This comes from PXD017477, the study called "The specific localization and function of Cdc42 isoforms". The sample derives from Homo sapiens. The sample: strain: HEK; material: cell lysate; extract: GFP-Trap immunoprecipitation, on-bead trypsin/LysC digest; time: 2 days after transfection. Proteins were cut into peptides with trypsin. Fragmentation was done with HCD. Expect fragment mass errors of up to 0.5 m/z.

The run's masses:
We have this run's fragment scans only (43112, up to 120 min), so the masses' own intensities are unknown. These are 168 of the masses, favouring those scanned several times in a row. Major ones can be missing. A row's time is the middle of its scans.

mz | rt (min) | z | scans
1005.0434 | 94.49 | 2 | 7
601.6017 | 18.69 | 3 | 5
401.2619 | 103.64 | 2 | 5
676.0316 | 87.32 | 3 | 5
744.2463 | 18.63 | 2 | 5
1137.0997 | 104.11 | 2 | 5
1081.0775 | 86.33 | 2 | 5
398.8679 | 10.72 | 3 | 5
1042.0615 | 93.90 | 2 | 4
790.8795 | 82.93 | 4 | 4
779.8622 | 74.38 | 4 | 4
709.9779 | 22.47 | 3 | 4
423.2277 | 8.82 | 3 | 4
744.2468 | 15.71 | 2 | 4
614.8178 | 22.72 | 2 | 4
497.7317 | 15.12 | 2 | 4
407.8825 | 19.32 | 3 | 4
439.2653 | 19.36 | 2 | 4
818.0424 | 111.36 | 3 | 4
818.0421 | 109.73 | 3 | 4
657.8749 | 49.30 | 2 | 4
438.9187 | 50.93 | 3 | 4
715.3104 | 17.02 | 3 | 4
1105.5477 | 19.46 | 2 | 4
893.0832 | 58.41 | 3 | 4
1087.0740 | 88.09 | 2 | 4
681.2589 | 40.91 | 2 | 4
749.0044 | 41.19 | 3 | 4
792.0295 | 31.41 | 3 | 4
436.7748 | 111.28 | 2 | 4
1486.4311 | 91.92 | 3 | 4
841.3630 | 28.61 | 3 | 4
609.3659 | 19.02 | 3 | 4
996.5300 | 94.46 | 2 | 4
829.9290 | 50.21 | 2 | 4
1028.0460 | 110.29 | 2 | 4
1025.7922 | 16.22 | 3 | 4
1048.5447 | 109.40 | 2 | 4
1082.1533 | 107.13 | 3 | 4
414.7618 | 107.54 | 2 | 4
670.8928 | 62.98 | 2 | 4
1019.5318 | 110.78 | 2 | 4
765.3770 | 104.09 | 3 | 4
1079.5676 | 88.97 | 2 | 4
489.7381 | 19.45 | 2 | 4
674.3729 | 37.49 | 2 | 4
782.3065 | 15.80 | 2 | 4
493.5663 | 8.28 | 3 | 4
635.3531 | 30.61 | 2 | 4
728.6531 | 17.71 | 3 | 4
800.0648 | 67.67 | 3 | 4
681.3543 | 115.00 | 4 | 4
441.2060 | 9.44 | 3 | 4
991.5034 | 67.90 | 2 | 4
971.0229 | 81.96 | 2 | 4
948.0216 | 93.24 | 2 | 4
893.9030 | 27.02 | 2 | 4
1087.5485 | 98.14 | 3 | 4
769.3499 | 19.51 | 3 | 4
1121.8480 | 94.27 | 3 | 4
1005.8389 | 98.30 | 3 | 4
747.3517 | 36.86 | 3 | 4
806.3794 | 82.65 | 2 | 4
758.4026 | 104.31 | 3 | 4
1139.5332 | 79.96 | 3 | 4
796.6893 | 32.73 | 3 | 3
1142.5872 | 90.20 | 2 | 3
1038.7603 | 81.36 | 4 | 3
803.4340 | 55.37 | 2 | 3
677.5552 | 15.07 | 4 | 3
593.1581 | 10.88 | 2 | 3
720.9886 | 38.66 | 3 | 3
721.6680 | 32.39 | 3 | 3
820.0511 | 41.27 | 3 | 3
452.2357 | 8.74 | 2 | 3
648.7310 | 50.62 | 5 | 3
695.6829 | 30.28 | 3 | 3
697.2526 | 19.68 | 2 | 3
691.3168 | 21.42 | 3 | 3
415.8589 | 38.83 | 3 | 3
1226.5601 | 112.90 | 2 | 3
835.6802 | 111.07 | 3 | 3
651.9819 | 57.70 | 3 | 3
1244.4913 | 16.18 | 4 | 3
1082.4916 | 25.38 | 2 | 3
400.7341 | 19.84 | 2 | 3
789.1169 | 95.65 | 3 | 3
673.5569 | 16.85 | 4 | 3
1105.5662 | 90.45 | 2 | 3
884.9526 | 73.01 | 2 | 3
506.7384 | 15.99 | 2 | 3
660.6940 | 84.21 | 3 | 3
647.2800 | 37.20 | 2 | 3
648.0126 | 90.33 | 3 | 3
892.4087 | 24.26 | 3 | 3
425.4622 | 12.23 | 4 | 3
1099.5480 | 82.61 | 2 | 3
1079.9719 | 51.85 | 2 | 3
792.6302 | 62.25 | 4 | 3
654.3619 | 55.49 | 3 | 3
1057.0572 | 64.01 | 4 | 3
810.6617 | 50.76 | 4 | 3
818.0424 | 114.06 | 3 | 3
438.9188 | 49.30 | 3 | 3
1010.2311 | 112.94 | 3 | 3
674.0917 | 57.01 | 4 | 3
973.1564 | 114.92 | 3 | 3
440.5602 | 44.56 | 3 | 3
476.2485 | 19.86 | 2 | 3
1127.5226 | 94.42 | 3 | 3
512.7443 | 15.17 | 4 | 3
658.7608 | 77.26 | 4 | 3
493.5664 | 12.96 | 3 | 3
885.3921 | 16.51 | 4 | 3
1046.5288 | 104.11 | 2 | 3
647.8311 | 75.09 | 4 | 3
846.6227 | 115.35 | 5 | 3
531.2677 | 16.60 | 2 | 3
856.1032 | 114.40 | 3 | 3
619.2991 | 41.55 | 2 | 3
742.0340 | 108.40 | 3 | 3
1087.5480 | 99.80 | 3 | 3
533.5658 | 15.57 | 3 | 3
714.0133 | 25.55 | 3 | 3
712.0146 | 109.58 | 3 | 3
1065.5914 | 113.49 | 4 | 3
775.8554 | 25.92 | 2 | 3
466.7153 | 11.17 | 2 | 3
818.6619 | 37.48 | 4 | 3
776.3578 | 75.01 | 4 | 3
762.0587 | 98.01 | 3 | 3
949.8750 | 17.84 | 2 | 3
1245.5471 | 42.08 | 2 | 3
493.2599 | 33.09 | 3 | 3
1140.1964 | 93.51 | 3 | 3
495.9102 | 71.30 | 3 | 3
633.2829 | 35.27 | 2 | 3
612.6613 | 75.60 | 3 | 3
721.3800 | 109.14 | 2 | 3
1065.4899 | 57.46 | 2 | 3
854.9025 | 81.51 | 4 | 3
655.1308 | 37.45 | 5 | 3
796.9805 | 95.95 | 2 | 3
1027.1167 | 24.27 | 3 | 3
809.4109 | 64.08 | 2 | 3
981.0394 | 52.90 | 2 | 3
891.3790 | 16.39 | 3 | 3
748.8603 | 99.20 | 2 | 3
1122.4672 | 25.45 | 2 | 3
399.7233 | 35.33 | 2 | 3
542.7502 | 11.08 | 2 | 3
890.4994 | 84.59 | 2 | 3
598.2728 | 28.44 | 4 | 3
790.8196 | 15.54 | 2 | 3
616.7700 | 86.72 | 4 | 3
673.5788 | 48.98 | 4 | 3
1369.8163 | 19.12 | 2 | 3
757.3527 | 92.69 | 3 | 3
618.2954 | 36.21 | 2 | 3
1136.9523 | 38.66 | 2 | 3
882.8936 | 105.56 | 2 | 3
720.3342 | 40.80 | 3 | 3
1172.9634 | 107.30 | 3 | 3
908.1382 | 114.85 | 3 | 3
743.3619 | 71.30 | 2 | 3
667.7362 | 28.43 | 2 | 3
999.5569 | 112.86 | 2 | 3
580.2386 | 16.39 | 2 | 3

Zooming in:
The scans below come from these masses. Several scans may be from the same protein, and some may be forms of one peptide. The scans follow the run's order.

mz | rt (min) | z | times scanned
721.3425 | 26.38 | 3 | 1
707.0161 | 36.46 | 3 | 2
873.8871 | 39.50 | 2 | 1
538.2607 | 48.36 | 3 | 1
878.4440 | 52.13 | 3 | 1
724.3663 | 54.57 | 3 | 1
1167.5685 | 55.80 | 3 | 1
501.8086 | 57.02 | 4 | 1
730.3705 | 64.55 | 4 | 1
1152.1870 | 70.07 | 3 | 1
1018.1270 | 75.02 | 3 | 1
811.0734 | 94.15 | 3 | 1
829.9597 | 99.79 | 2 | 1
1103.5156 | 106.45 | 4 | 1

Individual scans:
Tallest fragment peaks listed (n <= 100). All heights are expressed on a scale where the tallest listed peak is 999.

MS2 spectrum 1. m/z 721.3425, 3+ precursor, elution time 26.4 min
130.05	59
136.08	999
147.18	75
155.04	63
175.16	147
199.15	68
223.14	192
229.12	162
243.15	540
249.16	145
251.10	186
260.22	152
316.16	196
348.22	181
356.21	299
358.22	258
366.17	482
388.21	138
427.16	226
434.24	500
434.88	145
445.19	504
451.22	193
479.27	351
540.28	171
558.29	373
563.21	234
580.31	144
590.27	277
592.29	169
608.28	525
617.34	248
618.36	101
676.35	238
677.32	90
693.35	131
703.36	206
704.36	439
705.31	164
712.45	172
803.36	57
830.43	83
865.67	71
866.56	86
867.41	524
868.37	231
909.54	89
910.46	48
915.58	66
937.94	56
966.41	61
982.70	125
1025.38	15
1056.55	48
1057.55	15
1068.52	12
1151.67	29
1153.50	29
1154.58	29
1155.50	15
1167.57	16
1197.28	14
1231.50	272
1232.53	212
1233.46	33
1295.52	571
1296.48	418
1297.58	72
Fragment matches: -
Assignment: unidentified

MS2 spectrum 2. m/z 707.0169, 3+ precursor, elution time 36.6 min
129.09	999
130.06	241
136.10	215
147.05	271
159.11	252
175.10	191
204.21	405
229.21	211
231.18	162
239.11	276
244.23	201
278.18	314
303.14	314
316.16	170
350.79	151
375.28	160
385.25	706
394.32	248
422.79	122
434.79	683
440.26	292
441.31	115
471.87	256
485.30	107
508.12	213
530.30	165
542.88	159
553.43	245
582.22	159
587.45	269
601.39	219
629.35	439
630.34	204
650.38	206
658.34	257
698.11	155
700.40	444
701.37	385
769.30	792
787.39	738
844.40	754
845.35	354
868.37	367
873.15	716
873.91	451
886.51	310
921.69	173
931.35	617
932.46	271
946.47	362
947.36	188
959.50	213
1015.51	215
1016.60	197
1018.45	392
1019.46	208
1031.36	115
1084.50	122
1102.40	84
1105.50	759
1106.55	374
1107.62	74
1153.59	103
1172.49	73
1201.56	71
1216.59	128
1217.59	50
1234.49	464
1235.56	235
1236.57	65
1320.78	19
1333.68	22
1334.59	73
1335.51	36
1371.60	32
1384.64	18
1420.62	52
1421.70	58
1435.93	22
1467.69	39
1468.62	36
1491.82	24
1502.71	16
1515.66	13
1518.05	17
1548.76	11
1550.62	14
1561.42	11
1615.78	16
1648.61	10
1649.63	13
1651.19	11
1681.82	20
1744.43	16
Fragment matches: -
Assignment: no reliable match

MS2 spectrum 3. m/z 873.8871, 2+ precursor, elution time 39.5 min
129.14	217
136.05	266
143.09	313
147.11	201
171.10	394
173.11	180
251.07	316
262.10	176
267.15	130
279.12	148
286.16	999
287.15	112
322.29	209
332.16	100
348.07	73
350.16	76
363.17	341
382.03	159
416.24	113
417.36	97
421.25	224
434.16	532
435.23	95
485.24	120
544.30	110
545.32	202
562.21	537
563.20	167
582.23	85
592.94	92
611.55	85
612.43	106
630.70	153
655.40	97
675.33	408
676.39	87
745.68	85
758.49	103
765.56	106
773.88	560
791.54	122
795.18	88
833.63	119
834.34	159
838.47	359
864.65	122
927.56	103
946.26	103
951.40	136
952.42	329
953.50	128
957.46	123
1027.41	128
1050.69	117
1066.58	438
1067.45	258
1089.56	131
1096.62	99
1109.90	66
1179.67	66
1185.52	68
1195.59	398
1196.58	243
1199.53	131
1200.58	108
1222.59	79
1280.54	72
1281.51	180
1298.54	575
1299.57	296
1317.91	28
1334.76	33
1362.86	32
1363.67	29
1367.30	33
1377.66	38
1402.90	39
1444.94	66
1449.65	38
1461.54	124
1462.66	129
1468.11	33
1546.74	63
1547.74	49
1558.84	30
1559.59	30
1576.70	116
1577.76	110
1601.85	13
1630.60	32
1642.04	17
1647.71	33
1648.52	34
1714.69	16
Fragment matches: y1 = 147.11 | y2 = 262.10 | y3 = 363.17 | y4 = 434.16 | y5 = 562.21 | y6 = 675.33 | y7 = 838.47 | y8 = 952.42 | y9 = 1066.58 | y10 = 1195.59 | y11 = 1298.54 | y12 = 1461.54 | y13 = 1576.70 | y14 = 1647.71 | b2 = 171.10 | b3 = 286.16 | b7 = 795.18 | b10 = 1185.52 | y1-H2O = 129.14 | y4-H2O = 416.24 | y5-H2O = 544.30 | y5-NH3 = 545.32 | y11-H2O = 1280.54 | y11-NH3 = 1281.51 | y14-NH3 = 1630.60 | a2 = 143.09 | a4 = 421.25 | imm. Y = 136.05 | y4 isotope = 435.23 | y5 isotope = 563.20 | y6 isotope = 676.39 | y8 isotope = 953.50 | y9 isotope = 1067.45 | y10 isotope = 1196.58 | y11 isotope = 1299.57 | y12 isotope = 1462.66 | y13 isotope = 1577.76 | y14 isotope = 1648.52
Assignment: VADYCENNYIQATDK (strong, 90%)
Source protein: Abl interactor 1 (ABI1, Q8IZP0)

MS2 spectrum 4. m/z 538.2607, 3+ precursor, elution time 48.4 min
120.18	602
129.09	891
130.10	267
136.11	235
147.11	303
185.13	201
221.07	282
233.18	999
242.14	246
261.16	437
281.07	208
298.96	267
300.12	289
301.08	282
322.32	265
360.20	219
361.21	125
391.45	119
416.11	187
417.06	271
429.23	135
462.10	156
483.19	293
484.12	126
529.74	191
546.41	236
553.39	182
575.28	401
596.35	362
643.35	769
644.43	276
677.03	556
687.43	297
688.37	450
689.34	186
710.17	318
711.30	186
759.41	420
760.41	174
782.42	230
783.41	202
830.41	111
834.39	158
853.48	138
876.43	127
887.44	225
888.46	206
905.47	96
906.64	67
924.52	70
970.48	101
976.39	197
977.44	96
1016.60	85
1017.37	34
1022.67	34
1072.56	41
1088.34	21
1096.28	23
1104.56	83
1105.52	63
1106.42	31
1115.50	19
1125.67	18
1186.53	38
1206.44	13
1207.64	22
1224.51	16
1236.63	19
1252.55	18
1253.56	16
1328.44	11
Fragment matches: y1 = 147.11 | y3 = 360.20 | y5 = 546.41 | y6 = 643.35 | y6^2 = 322.32 | y9 = 976.39 | y10 = 1104.56 | b8 = 970.48 | b11 = 1253.56 | y1-H2O = 129.09 | a2 = 233.18 | y2 or b2 = 261.16 | y12^2 or b12^2 = 677.03 | imm. F = 120.18 | y6 isotope = 644.43 | y9 isotope = 977.44 | y10 isotope = 1105.52
Assignment: FLTFKDCDPGEVNK (strong, 90%)
Source protein: Large ribosomal subunit protein mL39 (MRPL39, Q9NYK5)

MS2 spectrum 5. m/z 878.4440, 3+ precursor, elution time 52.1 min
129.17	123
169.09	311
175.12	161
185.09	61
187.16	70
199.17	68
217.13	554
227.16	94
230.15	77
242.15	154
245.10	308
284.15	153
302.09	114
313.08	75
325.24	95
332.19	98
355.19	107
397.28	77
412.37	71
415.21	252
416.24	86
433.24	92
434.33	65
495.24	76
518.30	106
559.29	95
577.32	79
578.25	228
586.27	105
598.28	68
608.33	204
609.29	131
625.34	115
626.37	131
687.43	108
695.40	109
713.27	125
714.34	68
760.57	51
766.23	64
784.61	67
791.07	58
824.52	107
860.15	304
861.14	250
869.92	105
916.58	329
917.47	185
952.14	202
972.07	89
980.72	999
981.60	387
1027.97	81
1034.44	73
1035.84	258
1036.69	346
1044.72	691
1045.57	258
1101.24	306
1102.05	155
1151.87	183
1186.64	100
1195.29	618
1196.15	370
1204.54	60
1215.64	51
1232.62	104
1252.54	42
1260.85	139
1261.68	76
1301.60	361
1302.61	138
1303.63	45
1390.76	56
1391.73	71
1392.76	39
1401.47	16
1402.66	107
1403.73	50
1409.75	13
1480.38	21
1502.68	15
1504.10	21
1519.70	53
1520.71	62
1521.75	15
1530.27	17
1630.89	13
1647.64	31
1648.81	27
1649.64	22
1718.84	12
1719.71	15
Fragment matches: y1 = 175.12 | y4 = 559.29 | y5 = 687.43 | y10 = 1232.62 | y12 = 1390.76 | y13 = 1519.70 | y13^2 = 760.57 | y14 = 1647.64 | y14^2 = 824.52 | y15 = 1718.84 | y15^2 = 860.15 | y16^2 = 916.58 | y17^2 = 952.14 | y18^2 = 980.72 | y19^2 = 1044.72 | y20^2 = 1101.24 | y21^2 = 1151.87 | y22^2 = 1195.29 | y23^2 = 1260.85 | b2 = 245.10 | b3 = 332.19 | b4 = 433.24 | b2-H2O = 227.16 | b4-H2O = 415.21 | b7-H2O = 713.27 | a2 = 217.13 | a5 = 518.30 | b4-H2O isotope = 416.24 | y13 isotope = 1520.71 | y14 isotope = 1648.81 | y15 isotope = 1719.71
Assignment: IMSTLQGALAQESACNNTLQQQKR (strong, 90%)
Source protein: Mitotic checkpoint serine/threonine-protein kinase BUB1 beta (BUB1B, O60566)

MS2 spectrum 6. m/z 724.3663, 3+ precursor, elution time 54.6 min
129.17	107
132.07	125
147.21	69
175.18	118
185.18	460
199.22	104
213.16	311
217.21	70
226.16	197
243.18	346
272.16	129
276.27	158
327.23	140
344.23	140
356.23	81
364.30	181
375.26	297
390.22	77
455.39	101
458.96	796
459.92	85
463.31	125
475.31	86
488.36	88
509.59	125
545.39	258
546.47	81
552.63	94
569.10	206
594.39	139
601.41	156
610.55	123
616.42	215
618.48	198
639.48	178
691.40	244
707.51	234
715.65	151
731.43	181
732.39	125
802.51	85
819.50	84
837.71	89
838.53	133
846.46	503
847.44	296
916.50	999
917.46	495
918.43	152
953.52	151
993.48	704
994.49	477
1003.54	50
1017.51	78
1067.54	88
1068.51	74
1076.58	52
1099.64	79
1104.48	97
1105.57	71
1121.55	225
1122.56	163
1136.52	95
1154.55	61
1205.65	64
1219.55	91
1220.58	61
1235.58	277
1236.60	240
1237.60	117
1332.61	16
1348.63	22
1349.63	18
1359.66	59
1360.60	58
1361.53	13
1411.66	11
Fragment matches: -
Assignment: not identified

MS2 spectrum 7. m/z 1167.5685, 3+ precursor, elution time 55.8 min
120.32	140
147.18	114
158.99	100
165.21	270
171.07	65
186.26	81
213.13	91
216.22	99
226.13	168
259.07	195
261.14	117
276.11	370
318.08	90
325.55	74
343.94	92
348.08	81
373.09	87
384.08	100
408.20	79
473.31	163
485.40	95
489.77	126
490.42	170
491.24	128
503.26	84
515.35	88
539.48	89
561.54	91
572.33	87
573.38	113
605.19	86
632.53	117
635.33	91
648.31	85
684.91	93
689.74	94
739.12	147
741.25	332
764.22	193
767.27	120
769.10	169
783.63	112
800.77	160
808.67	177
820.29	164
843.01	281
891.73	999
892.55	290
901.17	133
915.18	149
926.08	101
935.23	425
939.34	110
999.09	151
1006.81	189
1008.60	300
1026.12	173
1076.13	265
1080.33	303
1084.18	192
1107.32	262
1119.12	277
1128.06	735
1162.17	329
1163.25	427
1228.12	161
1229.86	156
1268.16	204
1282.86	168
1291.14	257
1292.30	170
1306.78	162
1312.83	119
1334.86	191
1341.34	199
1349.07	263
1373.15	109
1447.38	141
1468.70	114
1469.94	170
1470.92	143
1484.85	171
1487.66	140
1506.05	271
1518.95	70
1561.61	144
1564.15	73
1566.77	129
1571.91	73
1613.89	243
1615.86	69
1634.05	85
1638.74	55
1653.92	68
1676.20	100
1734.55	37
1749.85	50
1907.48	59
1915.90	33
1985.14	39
Fragment matches: y1 = 147.18 | y5 = 490.42 | y6 = 605.19 | y10^2 = 515.35 | y12 = 1229.86 | y16^2 = 843.01 | y17^2 = 891.73 | y18^2 = 935.23 | y19^2 = 999.09 | y21^2 = 1084.18 | y22^2 = 1128.06 | y23^2 = 1163.25 | y25^2 = 1291.14 | y26^2 = 1349.07 | b2 = 276.11 | y18-H2O^2 = 926.08 | b2-NH3 = 259.07 | b14-NH3 = 1487.66 | b15-NH3 = 1615.86 | b4-H2O or y5-NH3 = 473.31 | y29^2 or b28^2 = 1506.05
Assignment: FQSQADQDQQASGLQSPPSRDLSPTLIDNSAAK (very strong, 99%)
Source protein: CTTNBP2 N-terminal-like protein (CTTNBP2NL, Q9P2B4)

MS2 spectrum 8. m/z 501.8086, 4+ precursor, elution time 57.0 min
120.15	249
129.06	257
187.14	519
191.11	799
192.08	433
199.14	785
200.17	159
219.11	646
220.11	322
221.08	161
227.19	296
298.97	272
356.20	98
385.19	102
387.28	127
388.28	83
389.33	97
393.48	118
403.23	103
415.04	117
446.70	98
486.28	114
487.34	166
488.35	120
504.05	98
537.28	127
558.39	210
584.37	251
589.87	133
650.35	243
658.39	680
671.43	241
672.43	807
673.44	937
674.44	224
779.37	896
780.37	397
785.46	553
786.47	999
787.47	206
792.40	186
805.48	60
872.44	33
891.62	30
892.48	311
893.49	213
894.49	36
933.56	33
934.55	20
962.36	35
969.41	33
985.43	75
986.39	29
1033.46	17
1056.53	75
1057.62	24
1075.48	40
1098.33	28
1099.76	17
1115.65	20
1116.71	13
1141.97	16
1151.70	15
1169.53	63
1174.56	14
Fragment matches: -
Assignment: no reliable match

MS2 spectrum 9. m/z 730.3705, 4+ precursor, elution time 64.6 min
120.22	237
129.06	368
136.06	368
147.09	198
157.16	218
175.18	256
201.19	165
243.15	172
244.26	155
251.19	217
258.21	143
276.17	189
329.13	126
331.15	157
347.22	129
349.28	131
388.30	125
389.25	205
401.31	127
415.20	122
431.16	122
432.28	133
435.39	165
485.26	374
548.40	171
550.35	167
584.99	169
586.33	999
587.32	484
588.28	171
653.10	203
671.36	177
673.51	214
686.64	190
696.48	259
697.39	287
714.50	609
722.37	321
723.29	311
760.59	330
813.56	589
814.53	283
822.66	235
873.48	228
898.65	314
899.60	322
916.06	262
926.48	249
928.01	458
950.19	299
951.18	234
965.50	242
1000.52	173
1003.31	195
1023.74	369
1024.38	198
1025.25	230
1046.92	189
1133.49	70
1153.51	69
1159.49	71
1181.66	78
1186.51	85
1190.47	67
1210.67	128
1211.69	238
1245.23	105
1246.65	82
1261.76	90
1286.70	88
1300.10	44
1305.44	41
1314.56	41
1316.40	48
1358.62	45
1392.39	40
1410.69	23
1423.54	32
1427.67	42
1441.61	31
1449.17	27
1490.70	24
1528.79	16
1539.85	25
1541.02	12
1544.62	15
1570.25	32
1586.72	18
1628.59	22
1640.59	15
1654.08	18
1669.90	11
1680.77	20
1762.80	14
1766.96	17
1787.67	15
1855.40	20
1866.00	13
Fragment matches: y1 = 147.09 | y6 = 673.51 | y7^2 = 401.31 | y10 = 1159.49 | y13 = 1528.79 | y14^2 = 813.56 | y17^2 = 950.19 | y18^2 = 1023.74 | b2 = 276.17 | b3 = 389.25 | b6 = 760.59 | b7 = 873.48 | b10 = 1190.47 | b23^2 = 1358.62 | y1-H2O = 129.06 | b2-H2O = 258.21 | imm. F = 120.22
Assignment: KFIQENIFGICPHMTEDNKDLIQGK (strong, 90%)
Source protein: Protein disulfide-isomerase A3 (PDIA3, P30101)

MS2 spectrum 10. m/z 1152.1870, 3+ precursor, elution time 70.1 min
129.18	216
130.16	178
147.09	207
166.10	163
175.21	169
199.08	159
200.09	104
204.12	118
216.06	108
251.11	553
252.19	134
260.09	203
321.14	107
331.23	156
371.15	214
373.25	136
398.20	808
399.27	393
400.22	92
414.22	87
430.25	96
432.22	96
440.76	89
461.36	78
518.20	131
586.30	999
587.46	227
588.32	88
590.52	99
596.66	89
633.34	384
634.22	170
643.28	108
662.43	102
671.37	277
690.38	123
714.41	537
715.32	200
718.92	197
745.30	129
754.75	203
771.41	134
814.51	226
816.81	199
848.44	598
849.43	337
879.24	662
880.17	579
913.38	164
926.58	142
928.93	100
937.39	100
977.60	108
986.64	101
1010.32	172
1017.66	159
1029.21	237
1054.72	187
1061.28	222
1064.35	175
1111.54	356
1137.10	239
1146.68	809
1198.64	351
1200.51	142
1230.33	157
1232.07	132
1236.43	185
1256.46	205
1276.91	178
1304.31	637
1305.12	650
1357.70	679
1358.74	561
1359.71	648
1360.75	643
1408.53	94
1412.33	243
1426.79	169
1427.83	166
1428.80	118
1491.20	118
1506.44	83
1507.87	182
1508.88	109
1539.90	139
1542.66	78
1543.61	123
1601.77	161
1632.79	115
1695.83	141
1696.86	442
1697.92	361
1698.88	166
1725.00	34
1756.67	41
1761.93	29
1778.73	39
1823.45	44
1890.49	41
Fragment matches: y1 = 147.09 | y2 = 260.09 | y3 = 373.25 | y6 = 690.38 | y13^2 = 718.92 | y23^2 = 1304.31 | y27^2 = 1542.66 | b2 = 199.08 | b4 = 371.15 | b5 = 518.20 | b6 = 633.34 | b15^2 = 816.81 | b18^2 = 1010.32 | y7-H2O = 771.41 | b11-H2O = 1200.51 | b6 isotope = 634.22
Assignment: PTGDFDSKPSWADQVEEEGEDDKCVTSELLK (strong, 90%)
Source protein: Eukaryotic translation initiation factor 3 subunit G (EIF3G, O75821)

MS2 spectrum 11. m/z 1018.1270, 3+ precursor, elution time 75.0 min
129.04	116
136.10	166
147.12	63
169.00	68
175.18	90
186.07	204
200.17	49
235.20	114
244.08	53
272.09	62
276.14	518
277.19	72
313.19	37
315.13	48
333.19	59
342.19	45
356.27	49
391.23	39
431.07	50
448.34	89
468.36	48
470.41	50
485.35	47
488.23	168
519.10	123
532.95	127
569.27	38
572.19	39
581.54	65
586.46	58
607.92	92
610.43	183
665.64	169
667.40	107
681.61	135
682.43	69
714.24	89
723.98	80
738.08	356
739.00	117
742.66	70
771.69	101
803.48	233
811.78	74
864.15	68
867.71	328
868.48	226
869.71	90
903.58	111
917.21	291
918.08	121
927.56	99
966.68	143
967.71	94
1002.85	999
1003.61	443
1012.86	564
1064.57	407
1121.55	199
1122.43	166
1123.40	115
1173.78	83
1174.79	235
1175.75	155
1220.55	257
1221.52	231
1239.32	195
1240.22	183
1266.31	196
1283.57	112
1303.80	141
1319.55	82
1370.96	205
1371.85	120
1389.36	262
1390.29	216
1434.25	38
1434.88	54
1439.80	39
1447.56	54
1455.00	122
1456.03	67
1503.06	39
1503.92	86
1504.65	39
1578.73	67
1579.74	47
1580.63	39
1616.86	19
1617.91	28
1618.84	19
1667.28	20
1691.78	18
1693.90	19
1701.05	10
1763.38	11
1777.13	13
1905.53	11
Fragment matches: -
Assignment: no peptide assigned

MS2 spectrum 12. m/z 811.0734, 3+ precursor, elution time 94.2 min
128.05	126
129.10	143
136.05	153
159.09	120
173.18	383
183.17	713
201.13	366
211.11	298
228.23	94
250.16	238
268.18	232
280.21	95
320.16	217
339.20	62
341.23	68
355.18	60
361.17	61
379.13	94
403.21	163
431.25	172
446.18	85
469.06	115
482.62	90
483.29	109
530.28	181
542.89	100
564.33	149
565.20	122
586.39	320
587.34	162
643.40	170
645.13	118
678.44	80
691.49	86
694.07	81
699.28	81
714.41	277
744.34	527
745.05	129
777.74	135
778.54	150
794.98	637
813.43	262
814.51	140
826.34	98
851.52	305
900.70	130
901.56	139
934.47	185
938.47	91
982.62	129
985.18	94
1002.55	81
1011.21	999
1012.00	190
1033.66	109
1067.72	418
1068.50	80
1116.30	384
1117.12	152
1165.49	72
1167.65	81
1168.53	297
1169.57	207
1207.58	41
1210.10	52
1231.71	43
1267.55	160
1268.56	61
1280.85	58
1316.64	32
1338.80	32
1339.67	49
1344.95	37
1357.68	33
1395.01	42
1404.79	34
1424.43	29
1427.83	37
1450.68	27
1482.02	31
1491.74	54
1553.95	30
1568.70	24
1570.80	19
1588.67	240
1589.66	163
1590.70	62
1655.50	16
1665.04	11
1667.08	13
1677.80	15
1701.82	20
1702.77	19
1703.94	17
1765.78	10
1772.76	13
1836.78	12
Fragment matches: y2 = 250.16 | y3 = 379.13 | y5 = 678.44 | y7 = 938.47 | y9 = 1168.53 | y10 = 1267.55 | y11 = 1404.79 | y11^3 = 469.06 | y12 = 1491.74 | y13 = 1588.67 | y13^2 = 794.98 | y13^3 = 530.28 | y14 = 1701.82 | y14^2 = 851.52 | y16^2 = 982.62 | y17^2 = 1011.21 | y18^2 = 1067.72 | y19^2 = 1116.30 | y19^3 = 744.34 | b2 = 201.13 | b17^2 = 934.47 | y1-H2O = 129.10 | y3-H2O = 361.17 | y11-H2O^2 = 694.07 | b2-H2O = 183.17 | b3-H2O = 280.21 | a2 = 173.18 | imm. Y = 136.05 | imm. W = 159.09 | y9 isotope = 1169.57 | y10 isotope = 1268.56 | y13 isotope = 1589.66 | y14 isotope = 1702.77
Assignment: VTPLGYVLPSHVTEEMLWECK (strong, 90%)
Source protein: Transcriptional regulator QRICH1 (QRICH1, Q2TAL8)

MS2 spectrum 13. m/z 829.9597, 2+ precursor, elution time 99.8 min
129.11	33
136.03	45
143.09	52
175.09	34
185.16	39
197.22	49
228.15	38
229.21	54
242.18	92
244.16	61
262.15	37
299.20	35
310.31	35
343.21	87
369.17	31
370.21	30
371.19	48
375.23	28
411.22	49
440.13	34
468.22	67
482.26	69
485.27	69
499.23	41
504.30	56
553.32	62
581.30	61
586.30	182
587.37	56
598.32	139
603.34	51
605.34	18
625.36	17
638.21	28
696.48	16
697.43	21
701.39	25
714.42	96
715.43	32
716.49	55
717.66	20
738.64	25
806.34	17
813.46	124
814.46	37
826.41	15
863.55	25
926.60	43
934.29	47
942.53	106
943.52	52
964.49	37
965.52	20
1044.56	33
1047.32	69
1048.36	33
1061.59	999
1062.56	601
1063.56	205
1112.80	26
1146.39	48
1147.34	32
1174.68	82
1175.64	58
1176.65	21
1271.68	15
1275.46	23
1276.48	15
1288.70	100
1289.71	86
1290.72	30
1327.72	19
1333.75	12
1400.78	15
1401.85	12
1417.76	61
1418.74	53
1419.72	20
Fragment matches: y1 = 175.09 | y2 = 262.15 | y3 = 375.23 | y4 = 504.30 | y5 = 603.34 | y6 = 716.49 | y7 = 863.55 | y8 = 964.49 | y9 = 1061.59 | y10 = 1174.68 | y11 = 1288.70 | y12 = 1417.76 | b2 = 143.09 | b3 = 242.18 | b4 = 371.19 | b5 = 485.27 | b6 = 598.32 | b9 = 943.52 | y2-H2O = 244.16 | y5-NH3 = 586.30 | y9-NH3 = 1044.56 | y11-NH3 = 1271.68 | y12-NH3 = 1400.78 | b5-NH3 = 468.22 | b6-NH3 = 581.30 | a4 = 343.21 | y5-NH3 isotope = 587.37 | y6 isotope = 717.66 | y8 isotope = 965.52 | y9 isotope = 1062.56 | y10 isotope = 1175.64 | y11 isotope = 1289.71 | y12-NH3 isotope = 1401.85 | y12 isotope = 1418.74
Assignment: AAVENLPTFLVELSR (very strong, 99%)
Source protein: Importin subunit beta-1 (KPNB1, Q14974)

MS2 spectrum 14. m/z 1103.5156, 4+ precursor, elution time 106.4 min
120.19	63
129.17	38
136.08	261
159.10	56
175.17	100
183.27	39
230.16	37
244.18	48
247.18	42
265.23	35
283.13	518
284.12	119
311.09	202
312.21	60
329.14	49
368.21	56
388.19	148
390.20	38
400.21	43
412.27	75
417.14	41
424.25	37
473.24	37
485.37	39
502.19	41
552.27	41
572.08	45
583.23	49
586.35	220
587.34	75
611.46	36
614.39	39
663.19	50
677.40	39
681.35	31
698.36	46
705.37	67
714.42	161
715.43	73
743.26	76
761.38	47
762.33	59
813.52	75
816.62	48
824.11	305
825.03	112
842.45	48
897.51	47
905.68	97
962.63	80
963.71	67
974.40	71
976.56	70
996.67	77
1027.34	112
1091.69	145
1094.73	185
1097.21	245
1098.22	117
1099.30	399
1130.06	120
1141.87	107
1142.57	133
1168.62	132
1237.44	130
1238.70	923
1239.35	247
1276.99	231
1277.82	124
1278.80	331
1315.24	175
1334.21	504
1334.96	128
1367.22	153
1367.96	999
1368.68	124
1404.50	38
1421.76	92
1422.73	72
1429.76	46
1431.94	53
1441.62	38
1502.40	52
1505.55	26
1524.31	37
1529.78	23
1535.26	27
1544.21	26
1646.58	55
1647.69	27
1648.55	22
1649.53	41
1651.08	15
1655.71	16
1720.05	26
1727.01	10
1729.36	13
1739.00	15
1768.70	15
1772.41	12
Fragment matches: y1 = 175.17 | y3 = 417.14 | y13 = 1421.76 | y15^2 = 824.11 | y16^2 = 905.68 | y17^2 = 962.63 | y20^2 = 1141.87 | y23^2 = 1334.96 | y27^3 = 1097.21 | y28^3 = 1130.06 | y29^3 = 1168.62 | y31^3 = 1238.70 | y32^3 = 1276.99 | b2 = 311.09 | b3 = 412.27 | b5 = 583.23 | b6 = 698.36 | y3-NH3 = 400.21 | y5-NH3 = 614.39 | a2 = 283.13 | imm. Y = 136.08 | imm. W = 159.10 | y13 isotope = 1422.73
Assignment: FYTGNDPLDVWDRYISWTEQNYPQGGKESNMSTLLER isolated at M+1 (weak, 50%); FYTGNDPLDVWDRYISWTEQN(+0.98)YPQGGKESNMSTLLER (very weak, 15%); FYTGNDPLDVWDRYISWTEQ(+0.98)NYPQGGKESNMSTLLER (very weak, 15%)
Source protein: Mitotic checkpoint serine/threonine-protein kinase BUB1 beta (BUB1B, O60566)

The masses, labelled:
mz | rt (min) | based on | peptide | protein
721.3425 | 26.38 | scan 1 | not assigned | -
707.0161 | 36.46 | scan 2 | not assigned | -
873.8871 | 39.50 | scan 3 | VADYCENNYIQATDK | ABI1
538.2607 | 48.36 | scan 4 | FLTFKDCDPGEVNK | MRPL39
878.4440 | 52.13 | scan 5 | IMSTLQGALAQESACNNTLQQQKR | BUB1B
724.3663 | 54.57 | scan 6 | not assigned | -
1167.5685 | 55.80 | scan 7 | FQSQADQDQQASGLQSPPSRDLSPTLIDNSAAK | CTTNBP2NL
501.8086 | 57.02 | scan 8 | not assigned | -
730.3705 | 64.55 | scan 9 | KFIQENIFGICPHMTEDNKDLIQGK | PDIA3
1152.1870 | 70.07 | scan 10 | PTGDFDSKPSWADQVEEEGEDDKCVTSELLK | EIF3G
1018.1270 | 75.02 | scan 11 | not assigned | -
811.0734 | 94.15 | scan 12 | VTPLGYVLPSHVTEEMLWECK | QRICH1
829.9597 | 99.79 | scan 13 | AAVENLPTFLVELSR | KPNB1
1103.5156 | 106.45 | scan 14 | FYTGNDPLDVWDRYISWTEQNYPQGGKESNMSTLLER isolated at M+1 (modification uncertain) | BUB1B

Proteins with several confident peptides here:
- Scans 5 and 14: 2 peptides of Mitotic checkpoint serine/threonine-protein kinase BUB1 beta (BUB1B, O60566). These scans cover residues 37-60 and 68-104 of its 1050 residues.